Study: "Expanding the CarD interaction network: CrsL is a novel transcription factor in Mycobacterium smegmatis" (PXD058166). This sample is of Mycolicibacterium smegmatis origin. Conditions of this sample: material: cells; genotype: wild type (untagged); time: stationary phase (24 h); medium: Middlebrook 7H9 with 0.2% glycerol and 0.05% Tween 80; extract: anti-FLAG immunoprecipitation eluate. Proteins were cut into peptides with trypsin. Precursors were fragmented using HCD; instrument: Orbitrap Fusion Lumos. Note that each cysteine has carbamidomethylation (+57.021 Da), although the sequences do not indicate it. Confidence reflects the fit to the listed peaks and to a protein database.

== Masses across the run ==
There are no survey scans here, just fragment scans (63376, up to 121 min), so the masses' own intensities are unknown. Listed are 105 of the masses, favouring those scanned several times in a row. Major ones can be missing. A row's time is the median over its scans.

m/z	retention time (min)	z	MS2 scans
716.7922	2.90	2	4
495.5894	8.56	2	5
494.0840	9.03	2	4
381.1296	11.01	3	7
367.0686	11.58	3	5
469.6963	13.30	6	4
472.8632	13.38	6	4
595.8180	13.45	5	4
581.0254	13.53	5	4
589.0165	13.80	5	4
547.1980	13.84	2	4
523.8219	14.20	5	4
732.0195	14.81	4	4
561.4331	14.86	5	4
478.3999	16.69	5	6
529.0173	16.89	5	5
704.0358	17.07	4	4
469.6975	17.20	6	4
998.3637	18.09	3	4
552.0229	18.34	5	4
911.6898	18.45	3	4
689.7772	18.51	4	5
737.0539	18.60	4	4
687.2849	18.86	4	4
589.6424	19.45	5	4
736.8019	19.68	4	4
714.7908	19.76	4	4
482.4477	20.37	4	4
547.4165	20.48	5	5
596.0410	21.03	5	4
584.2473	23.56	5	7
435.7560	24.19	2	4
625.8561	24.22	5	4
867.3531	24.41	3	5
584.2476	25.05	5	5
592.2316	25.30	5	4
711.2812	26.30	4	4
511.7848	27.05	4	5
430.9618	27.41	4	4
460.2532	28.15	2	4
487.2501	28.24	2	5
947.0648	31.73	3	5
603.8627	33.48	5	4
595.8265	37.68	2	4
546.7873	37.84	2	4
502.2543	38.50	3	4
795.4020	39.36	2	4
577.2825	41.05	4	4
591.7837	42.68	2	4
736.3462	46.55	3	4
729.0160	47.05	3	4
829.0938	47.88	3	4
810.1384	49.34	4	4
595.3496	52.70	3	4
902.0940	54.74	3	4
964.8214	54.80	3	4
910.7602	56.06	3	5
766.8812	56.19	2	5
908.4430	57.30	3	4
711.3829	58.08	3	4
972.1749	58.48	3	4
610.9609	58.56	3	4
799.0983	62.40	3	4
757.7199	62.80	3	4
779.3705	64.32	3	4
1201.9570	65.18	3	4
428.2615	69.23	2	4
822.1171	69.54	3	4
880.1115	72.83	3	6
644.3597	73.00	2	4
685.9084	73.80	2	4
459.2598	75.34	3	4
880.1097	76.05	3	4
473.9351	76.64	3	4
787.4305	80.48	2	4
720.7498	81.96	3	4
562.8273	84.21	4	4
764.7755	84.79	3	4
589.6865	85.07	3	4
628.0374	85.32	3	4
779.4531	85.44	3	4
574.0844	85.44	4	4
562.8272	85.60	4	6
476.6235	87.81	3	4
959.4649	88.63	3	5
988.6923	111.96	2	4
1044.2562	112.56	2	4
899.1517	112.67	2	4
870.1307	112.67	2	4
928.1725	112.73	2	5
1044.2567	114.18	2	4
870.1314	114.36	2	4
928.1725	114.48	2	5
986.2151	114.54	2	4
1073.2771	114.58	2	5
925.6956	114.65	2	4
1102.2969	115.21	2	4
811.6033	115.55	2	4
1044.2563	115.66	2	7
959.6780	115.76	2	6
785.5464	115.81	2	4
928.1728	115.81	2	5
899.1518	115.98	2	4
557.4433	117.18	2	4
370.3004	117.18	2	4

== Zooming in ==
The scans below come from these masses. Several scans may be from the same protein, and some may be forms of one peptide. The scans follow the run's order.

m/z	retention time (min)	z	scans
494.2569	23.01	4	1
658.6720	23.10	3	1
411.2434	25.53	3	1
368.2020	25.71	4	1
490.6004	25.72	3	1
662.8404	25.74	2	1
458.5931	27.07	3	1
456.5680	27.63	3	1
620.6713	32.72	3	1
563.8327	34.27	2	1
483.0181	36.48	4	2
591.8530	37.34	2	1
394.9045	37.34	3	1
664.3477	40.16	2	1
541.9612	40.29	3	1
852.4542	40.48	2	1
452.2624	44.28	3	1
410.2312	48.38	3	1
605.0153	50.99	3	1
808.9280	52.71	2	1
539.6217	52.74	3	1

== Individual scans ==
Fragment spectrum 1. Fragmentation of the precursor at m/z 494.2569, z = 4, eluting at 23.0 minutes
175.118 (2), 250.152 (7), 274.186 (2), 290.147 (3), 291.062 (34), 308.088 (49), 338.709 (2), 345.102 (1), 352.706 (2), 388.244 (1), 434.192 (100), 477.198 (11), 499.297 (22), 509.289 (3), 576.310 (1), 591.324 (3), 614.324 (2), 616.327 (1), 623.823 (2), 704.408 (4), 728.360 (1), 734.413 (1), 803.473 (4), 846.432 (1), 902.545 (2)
Annotation:
m/z 175.118: y1+
m/z 250.152: y4++
m/z 274.186: y2+
m/z 345.102: int DND
m/z 352.706: b6++
m/z 499.297: y4+
m/z 509.289: b9++
m/z 576.310: int PDHLI
m/z 591.324: b5+
m/z 614.324: y5+
m/z 623.823: b11++
m/z 704.408: b6+
m/z 728.360: y6+
m/z 803.473: b7+
m/z 902.545: b8+
ID: KPDHLIVVDNDNDPQVR
Confidence: 99%

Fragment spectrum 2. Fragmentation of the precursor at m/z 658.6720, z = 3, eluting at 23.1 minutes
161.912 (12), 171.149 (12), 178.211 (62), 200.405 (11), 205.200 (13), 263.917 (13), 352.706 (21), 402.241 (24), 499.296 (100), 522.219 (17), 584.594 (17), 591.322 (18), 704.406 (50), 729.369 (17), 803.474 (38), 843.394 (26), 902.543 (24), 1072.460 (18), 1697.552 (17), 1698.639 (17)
Same neutral mass as scan 1, at another charge and at about the same time. Recurring here: scan 1's b5+, b6+, b6++, b7+, b8+ and y4+.
Annotation:
m/z 352.706: b6++
m/z 402.241: y3+
m/z 499.296: y4+
m/z 591.322: b5+
m/z 704.406: b6+
m/z 803.474: b7+
m/z 843.394: y7+
m/z 902.543: b8+
m/z 1072.460: y9+
ID: KPDHLIVVDNDNDPQVR
Confidence: 90%

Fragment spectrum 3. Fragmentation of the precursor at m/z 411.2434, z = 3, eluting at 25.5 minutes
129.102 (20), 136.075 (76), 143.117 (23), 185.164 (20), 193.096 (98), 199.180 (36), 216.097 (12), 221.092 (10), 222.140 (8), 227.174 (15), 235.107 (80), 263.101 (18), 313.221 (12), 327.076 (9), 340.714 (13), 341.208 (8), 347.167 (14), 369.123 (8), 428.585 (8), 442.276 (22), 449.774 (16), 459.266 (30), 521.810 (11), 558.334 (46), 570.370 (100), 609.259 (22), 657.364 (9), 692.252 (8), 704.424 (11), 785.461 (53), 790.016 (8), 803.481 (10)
Annotation:
m/z 129.102: y1-H2O+
m/z 136.075: Imm-Y
m/z 193.096: a2+
m/z 199.180: int LL-CO
m/z 216.097: int SQ
m/z 221.092: b2+
m/z 227.174: int LL
m/z 341.208: y6-NH3++
m/z 449.774: y8++
m/z 570.370: y5+
m/z 785.461: y7+
ID: GYLLSQPGLRK
Confidence: 90%

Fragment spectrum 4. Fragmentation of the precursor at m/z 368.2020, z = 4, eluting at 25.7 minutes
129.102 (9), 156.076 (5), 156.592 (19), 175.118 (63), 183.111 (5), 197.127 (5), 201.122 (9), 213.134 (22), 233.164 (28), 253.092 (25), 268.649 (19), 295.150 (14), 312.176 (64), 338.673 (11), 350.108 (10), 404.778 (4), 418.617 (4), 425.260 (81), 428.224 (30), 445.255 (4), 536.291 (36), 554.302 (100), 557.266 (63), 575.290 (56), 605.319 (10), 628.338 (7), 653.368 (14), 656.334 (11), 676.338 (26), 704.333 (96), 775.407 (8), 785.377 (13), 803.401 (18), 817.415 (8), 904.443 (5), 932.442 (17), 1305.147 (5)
Annotation:
m/z 156.592: y2++
m/z 175.118: y1+
m/z 213.134: y3++
m/z 233.164: a2+
m/z 268.649: y4-H2O++
m/z 295.150: y2-NH3+
m/z 312.176: y2+
m/z 425.260: y3+
m/z 428.224: int VRGD
m/z 536.291: y4-H2O+
m/z 554.302: y4+
m/z 605.319: y10++
m/z 653.368: y5+
m/z 817.415: b7+
ID: LFVRGDEVELHR
Confidence: 99%

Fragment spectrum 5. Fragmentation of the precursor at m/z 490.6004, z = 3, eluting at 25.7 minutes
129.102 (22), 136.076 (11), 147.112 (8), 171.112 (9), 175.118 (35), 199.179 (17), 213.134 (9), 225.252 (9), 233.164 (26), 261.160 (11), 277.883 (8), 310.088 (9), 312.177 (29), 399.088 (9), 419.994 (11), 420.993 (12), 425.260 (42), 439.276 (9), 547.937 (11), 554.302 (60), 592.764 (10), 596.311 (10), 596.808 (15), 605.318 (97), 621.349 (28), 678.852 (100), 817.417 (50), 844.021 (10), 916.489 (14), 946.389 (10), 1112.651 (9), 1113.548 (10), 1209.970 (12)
Same neutral mass as scan 4, at another charge and at about the same time. Shared peaks include scan 4's b7+, y1+, y2+, y3+, y3++, y4+ and y10++.
Annotation:
m/z 175.118: y1+
m/z 213.134: y3++
m/z 233.164: a2+
m/z 261.160: b2+
m/z 312.177: y2+
m/z 425.260: y3+
m/z 554.302: y4+
m/z 596.311: y10-H2O++
m/z 596.808: y10-NH3++
m/z 605.318: y10++
m/z 678.852: y11++
m/z 817.417: b7+
m/z 916.489: b8+
ID: LFVRGDEVELHR
Confidence: 99%

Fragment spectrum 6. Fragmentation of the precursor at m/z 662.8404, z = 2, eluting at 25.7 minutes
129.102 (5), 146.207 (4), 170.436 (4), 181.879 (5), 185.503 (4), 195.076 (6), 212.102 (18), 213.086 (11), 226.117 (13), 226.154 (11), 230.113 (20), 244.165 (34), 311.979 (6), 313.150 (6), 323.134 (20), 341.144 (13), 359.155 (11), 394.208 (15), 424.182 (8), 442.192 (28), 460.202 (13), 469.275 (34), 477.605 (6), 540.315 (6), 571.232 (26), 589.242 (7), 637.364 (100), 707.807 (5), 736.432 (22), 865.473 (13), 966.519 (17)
Annotation:
m/z 129.102: y1-H2O+
m/z 212.102: int TQ-H2O
m/z 213.086: b2-H2O+
m/z 226.117: int PQ
m/z 226.154: y2-H2O+
m/z 230.113: int TQ
m/z 244.165: y2+
m/z 341.144: b3-H2O+
m/z 359.155: b3+
m/z 394.208: int PAPQ
m/z 442.192: b4-H2O+
m/z 460.202: b4+
m/z 469.275: y4+
m/z 540.315: y5+
m/z 571.232: b5-H2O+
m/z 589.242: b5+
m/z 637.364: y6+
m/z 736.432: y7+
m/z 865.473: y8+
m/z 966.519: y9+
ID: (ac)-STQTEVPAPQPK
Confidence: 99%

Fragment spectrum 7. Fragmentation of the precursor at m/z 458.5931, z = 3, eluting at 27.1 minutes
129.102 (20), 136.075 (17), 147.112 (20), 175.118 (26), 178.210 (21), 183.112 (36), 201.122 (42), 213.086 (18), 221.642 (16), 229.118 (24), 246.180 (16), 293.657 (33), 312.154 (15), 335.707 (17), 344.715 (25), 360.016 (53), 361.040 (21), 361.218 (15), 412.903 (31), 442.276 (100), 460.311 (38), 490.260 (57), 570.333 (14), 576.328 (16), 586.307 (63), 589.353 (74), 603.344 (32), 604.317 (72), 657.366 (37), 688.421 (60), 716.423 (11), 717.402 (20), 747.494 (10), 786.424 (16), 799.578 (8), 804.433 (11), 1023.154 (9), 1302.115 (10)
Annotation:
m/z 136.075: Imm-Y
m/z 175.118: y1+
m/z 221.642: y4++
m/z 293.657: b5-H2O++
m/z 442.276: y4+
m/z 570.333: y5+
m/z 586.307: b5-H2O+
m/z 604.317: b5+
m/z 657.366: y6+
m/z 717.402: b6+
m/z 786.424: b7-H2O+
m/z 804.433: b7+
ID: NRGYLLSQPGLR
Confidence: 90%

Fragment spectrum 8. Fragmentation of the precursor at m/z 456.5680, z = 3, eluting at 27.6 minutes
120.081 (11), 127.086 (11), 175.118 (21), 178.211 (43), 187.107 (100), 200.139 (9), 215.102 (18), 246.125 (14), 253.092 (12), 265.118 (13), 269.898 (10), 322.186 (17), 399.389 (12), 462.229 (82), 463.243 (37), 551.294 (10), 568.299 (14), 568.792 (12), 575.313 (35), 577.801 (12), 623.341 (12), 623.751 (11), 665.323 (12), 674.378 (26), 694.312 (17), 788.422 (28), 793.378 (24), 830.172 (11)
Annotation:
m/z 175.118: y1+
m/z 187.107: a2+
m/z 215.102: b2+
m/z 253.092: int DH
m/z 462.229: y4+
m/z 463.243: y8++
m/z 568.299: y10-H2O++
m/z 568.792: y10-NH3++
m/z 575.313: y5+
m/z 674.378: y6+
m/z 694.312: b6+
m/z 788.422: y7+
m/z 793.378: b7+
ID: DVLDHNVIASER
Confidence: 99%

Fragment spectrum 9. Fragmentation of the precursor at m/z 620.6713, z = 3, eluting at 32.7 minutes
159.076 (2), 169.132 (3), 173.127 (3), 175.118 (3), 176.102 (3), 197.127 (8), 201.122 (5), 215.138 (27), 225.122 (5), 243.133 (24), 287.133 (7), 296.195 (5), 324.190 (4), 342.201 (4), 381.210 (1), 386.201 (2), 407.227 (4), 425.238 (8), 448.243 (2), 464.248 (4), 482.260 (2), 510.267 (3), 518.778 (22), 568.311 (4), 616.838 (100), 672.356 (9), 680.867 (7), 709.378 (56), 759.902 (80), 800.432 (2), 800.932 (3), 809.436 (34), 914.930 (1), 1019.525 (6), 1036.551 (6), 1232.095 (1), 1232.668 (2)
Annotation:
m/z 159.076: int TG
m/z 169.132: int PV-CO
m/z 173.127: int VT-CO
m/z 175.118: y1+
m/z 197.127: int PV
m/z 201.122: int VT
m/z 215.138: a2+
m/z 225.122: b2-H2O+
m/z 243.133: b2+
m/z 287.133: int TGQ
m/z 324.190: b3-H2O+
m/z 342.201: b3+
m/z 381.210: int PVPS
m/z 386.201: int VTGQ
m/z 425.238: b4-H2O+
m/z 482.260: b5-H2O+
m/z 510.267: y9-NH3++
m/z 518.778: y9++
m/z 568.311: y10++
m/z 616.838: y11++
m/z 672.356: y12-NH3++
m/z 680.867: y12++
m/z 709.378: y13++
m/z 759.902: y14++
m/z 800.432: y15-H2O++
m/z 809.436: y15++
m/z 1019.525: y9-NH3+
m/z 1036.551: y9+
m/z 1232.668: y11+
ID: ELVTGQPVPSTYLGSRR
Confidence: 99%

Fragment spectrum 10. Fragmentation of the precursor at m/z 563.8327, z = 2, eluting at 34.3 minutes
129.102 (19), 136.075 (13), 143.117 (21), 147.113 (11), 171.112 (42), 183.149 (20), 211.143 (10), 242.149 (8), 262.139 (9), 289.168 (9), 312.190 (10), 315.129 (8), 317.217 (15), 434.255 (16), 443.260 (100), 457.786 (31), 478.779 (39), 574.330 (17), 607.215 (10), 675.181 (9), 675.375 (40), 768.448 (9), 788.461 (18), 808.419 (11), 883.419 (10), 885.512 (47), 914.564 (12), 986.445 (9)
Annotation:
m/z 143.117: a2+
m/z 171.112: b2+
m/z 183.149: int PL-CO
m/z 211.143: int PL
m/z 242.149: b3+
m/z 312.190: int PLT
m/z 434.255: y8-H2O++
m/z 443.260: y8++
m/z 478.779: y9++
m/z 574.330: y5+
m/z 675.375: y6+
m/z 788.461: y7+
m/z 885.512: y8+
ID: AVAPLTQALSR
Confidence: 99%

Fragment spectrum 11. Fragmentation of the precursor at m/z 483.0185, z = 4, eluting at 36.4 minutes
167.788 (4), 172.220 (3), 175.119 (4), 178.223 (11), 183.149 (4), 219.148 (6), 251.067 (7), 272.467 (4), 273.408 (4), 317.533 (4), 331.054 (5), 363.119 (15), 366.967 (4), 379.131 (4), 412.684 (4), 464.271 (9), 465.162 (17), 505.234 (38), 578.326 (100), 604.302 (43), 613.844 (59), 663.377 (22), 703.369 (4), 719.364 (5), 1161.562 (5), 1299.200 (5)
Annotation:
m/z 175.119: y1+
m/z 464.271: b8++
m/z 505.234: y4+
m/z 578.326: b10++
m/z 604.302: y5+
m/z 613.844: b11++
m/z 663.377: b12++
m/z 703.369: y6+
ID: RRELLATSLDAVVSQDR
Confidence: 90%

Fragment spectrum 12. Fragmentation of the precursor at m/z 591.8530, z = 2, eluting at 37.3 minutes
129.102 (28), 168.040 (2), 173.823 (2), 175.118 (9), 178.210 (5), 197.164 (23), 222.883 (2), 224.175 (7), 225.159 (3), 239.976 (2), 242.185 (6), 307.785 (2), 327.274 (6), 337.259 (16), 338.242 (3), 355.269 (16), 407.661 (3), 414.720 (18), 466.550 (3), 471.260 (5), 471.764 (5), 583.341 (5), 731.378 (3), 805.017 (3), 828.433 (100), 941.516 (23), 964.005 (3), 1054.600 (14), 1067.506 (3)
Annotation:
m/z 175.118: y1+
m/z 224.175: b2-H2O+
m/z 225.159: b2-NH3+
m/z 242.185: b2+
m/z 327.274: a3+
m/z 337.259: b3-H2O+
m/z 338.242: b3-NH3+
m/z 355.269: b3+
m/z 414.720: y6++
m/z 471.260: y7++
m/z 471.764: y7++ isotope
m/z 583.341: p-NH3++
m/z 731.378: y5+
m/z 828.433: y6+
m/z 941.516: y7+
m/z 1054.600: y8+
ID: KLLPQEWLR
Confidence: 99%

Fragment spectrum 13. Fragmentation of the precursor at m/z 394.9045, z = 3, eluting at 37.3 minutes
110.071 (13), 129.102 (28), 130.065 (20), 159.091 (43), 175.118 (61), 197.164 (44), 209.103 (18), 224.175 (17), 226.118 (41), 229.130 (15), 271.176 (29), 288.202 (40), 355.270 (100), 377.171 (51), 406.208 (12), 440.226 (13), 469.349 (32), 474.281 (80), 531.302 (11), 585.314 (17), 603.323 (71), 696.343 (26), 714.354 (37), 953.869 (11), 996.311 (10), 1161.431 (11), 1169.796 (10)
Annotation:
m/z 159.091: Imm-W
m/z 175.118: y1+
m/z 224.175: b2-H2O+
m/z 226.118: int PQ
m/z 229.130: y3-NH3++
m/z 271.176: y2-NH3+
m/z 288.202: y2+
m/z 355.270: b3+
m/z 406.208: y6-NH3++
m/z 474.281: y3+
m/z 585.314: y4-H2O+
m/z 603.323: y4+
m/z 714.354: y5-NH3+
ID: KLLPQEWLR
Confidence: 99%

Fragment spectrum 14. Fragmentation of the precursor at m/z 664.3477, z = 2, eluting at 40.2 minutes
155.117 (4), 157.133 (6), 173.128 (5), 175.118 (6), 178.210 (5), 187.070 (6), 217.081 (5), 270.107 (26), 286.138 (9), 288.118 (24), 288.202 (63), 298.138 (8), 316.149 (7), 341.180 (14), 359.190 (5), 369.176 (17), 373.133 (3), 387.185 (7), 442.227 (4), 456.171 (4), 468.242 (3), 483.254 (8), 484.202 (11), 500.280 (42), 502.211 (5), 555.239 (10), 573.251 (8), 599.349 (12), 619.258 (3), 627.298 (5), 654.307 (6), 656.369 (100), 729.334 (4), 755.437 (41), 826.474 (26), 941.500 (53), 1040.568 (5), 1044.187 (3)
Annotation:
m/z 175.118: y1+
m/z 187.070: b2+
m/z 217.081: int DT
m/z 270.107: b3-H2O+
m/z 286.138: int VDA
m/z 288.118: b3+
m/z 288.202: y2+
m/z 298.138: int DTV-H2O
m/z 316.149: int DTV
m/z 359.190: a4+
m/z 369.176: b4-H2O+
m/z 387.185: b4+
m/z 483.254: y4-NH3+
m/z 484.202: b5-H2O+
m/z 500.280: y4+
m/z 502.211: b5+
m/z 555.239: b6-H2O+
m/z 573.251: b6+
m/z 599.349: y5+
m/z 654.307: b7-H2O+
m/z 656.369: y6+
m/z 729.334: b8+
m/z 755.437: y7+
m/z 826.474: y8+
m/z 941.500: y9+
m/z 1040.568: y10+
ID: ADTVDAVGVPDLR
Confidence: 99%

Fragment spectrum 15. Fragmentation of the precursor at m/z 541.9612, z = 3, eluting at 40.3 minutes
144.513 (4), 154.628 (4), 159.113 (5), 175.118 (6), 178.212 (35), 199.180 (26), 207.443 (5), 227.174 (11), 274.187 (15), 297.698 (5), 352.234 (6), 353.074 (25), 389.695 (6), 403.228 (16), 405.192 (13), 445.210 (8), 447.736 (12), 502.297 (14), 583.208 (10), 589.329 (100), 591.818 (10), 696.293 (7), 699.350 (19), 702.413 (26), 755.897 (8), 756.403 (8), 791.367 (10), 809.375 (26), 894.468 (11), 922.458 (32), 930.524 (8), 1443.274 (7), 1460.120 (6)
Annotation:
m/z 175.118: y1+
m/z 199.180: a2+
m/z 227.174: b2+
m/z 274.187: y2+
m/z 403.228: y3+
m/z 405.192: b7++
m/z 502.297: y4+
m/z 589.329: y5+
m/z 699.350: y12++
m/z 702.413: y6+
m/z 755.897: y13++
m/z 756.403: y13++ isotope
m/z 791.367: b7-H2O+
m/z 809.375: b7+
m/z 894.468: a8+
m/z 922.458: b8+
m/z 930.524: y8+
ID: LLTDHNDLISVEVR
Confidence: 99%

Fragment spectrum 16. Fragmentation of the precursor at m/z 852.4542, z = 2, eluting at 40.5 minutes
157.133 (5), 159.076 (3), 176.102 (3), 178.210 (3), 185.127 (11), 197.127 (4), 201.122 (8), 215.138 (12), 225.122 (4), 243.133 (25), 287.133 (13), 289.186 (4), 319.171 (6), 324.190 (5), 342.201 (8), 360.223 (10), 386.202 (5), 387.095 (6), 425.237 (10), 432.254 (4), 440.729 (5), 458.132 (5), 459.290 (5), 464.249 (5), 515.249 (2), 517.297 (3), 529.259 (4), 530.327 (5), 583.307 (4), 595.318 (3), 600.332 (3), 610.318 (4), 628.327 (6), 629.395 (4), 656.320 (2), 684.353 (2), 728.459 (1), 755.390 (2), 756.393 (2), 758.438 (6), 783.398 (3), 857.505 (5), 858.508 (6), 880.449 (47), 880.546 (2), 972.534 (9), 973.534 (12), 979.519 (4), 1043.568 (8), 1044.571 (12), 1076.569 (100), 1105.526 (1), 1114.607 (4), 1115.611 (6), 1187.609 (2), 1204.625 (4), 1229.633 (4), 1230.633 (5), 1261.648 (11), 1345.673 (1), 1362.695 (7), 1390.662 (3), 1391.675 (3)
Compared with scan 9, the neutral mass is about 156.10 Da lighter. The peaks in common include that scan's b2+ and b3+. Moved by the same mass, divided by the ion's charge: scan 9's y9+ to 880.449 (y8+ here), y9++ to 440.729 (y8++ here), y11+ to 1076.569 (y10+ here).
Annotation:
m/z 159.076: int TG
m/z 197.127: int PV
m/z 201.122: int VT
m/z 215.138: a2+
m/z 225.122: b2-H2O+
m/z 243.133: b2+
m/z 287.133: int TGQ
m/z 319.171: y3+
m/z 324.190: b3-H2O+
m/z 342.201: b3+
m/z 386.202: int VTGQ
m/z 425.237: b4-H2O+
m/z 432.254: y4+
m/z 440.729: y8++
m/z 595.318: y5+
m/z 600.332: a6+
m/z 610.318: b6-H2O+
m/z 628.327: b6+
m/z 783.398: y7+
m/z 880.449: y8+
m/z 979.519: y9+
m/z 1076.569: y10+
m/z 1187.609: y11-NH3+
m/z 1204.625: y11+
m/z 1261.648: y12+
m/z 1345.673: y13-NH3+
m/z 1362.695: y13+
ID: ELVTGQPVPSTYLGSR
Confidence: 99%

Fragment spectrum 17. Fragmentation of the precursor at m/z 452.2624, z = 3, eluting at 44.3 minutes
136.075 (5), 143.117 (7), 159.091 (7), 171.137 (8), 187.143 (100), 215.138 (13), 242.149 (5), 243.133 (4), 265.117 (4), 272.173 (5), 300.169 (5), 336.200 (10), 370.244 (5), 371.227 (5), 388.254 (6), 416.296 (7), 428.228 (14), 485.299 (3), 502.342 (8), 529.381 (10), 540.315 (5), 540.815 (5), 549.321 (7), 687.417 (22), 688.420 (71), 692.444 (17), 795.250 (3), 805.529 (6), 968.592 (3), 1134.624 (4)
Annotation:
m/z 136.075: Imm-Y
m/z 416.296: y3+
m/z 529.381: y4+
m/z 540.315: y8-H2O++
m/z 540.815: y8-H2O++ isotope
m/z 549.321: y8++
m/z 692.444: y5+
m/z 805.529: y6+
m/z 968.592: y7+
ID: SGIEYIYLLKR
Confidence: 99%

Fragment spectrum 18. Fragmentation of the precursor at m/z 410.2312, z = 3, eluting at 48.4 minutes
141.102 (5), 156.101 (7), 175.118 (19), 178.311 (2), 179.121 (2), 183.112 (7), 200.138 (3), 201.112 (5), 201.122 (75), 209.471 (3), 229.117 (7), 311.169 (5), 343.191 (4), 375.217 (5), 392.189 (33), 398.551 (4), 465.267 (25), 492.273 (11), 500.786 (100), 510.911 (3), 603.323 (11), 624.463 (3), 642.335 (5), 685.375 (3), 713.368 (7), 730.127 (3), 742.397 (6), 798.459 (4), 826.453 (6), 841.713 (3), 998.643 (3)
Annotation:
m/z 175.118: y1+
m/z 201.122: a2+
m/z 229.117: b2+
m/z 465.267: y7++
m/z 492.273: y8-NH3++
m/z 500.786: y8++
m/z 603.323: y4+
m/z 742.397: y5-NH3+
ID: DLAGLREWIR
Confidence: 80%
Other contenders: anything else [20%]

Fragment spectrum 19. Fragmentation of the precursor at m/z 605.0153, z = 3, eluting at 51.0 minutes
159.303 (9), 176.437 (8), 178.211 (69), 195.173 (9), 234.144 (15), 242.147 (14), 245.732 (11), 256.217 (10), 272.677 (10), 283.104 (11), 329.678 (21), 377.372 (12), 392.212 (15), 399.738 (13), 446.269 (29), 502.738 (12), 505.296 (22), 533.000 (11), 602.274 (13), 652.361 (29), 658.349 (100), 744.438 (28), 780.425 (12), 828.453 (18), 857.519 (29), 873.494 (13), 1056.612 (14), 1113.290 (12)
Annotation:
m/z 242.147: int LQ
m/z 329.678: y6++
m/z 446.269: y4+
m/z 658.349: y6+
m/z 744.438: b6+
m/z 828.453: y8+
m/z 857.519: b7+
m/z 1056.612: b9+
ID: FRDLIVLQAVPDAVTR
Confidence: 90%

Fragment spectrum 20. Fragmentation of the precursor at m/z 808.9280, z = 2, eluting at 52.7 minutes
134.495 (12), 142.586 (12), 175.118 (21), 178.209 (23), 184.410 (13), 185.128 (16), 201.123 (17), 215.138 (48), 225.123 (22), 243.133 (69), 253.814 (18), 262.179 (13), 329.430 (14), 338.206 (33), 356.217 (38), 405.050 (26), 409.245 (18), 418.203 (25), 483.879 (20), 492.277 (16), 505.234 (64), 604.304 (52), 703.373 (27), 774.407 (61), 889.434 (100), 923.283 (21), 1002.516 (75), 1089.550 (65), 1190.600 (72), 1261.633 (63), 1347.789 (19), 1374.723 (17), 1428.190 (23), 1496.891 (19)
Compared with scan 11, the neutral mass is about 312.20 Da lighter. The peaks in common include that scan's y1+, y4+, y5+ and y6+.
Annotation:
m/z 175.118: y1+
m/z 185.128: int LA
m/z 201.123: int SL
m/z 215.138: a2+
m/z 225.123: b2-H2O+
m/z 243.133: b2+
m/z 338.206: b3-H2O+
m/z 356.217: b3+
m/z 409.245: b4-H2O+
m/z 418.203: y3+
m/z 505.234: y4+
m/z 604.304: y5+
m/z 703.373: y6+
m/z 774.407: y7+
m/z 889.434: y8+
m/z 1002.516: y9+
m/z 1089.550: y10+
m/z 1190.600: y11+
m/z 1261.633: y12+
m/z 1374.723: y13+
ID: ELLATSLDAVVSQDR
Confidence: 99%

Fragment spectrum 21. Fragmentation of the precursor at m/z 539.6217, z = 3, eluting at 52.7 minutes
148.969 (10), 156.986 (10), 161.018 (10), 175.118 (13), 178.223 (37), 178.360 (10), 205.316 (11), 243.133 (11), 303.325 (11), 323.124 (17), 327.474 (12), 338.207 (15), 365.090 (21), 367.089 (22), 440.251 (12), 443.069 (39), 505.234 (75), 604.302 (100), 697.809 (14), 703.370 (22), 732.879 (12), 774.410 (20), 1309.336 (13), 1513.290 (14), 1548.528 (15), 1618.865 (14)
Same neutral mass as scan 20, at another charge and at about the same time. Recurring here: that scan's b2+, y1+, y4+, y5+, y6+ and y7+.
Annotation:
m/z 175.118: y1+
m/z 243.133: b2+
m/z 338.207: b3-H2O+
m/z 505.234: y4+
m/z 604.302: y5+
m/z 703.370: y6+
m/z 774.410: y7+
ID: ELLATSLDAVVSQDR
Confidence: 90%

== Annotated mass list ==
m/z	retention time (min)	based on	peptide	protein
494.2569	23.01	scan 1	KPDHLIVVDNDNDPQVR	glfT1
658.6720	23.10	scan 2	KPDHLIVVDNDNDPQVR	glfT1
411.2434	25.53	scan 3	GYLLSQPGLRK	glfT1
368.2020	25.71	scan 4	LFVRGDEVELHR	glfT1
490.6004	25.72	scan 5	LFVRGDEVELHR	glfT1
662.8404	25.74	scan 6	(ac)-STQTEVPAPQPK	sdhC
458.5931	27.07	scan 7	NRGYLLSQPGLR	glfT1
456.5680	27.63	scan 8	DVLDHNVIASER	corA
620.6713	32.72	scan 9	ELVTGQPVPSTYLGSRR	glfT1
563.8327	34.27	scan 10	AVAPLTQALSR	corA
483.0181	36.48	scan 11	RRELLATSLDAVVSQDR	glfT1
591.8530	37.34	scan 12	KLLPQEWLR	glfT1
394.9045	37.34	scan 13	KLLPQEWLR	glfT1
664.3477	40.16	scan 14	ADTVDAVGVPDLR	glfT1
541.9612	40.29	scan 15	LLTDHNDLISVEVR	corA
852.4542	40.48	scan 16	ELVTGQPVPSTYLGSR	glfT1
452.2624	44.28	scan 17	SGIEYIYLLKR	corA
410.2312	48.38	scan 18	DLAGLREWIR (uncertain)	glfT1, if the peptide is right
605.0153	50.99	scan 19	FRDLIVLQAVPDAVTR	dnaX
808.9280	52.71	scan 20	ELLATSLDAVVSQDR	glfT1
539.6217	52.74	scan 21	ELLATSLDAVVSQDR	glfT1

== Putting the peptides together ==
- Scans 1, 2, 3, 4, 5, 7, 9, 11, 12, 13, 14, 16, 20 and 21: 10 peptides of Galactofuranosyltransferase GlfT1 (glfT1, A0R5Z2). These scans cover residues 16-66, 175-199 and 250-270 of its 302 residues. Scan 18 may belong here too.
- Scans 8, 10, 15 and 17: 4 peptides of Magnesium transport protein CorA (corA, A0R2B8). These scans cover residues 210-220, 228-252 and 257-268 of its 355 residues.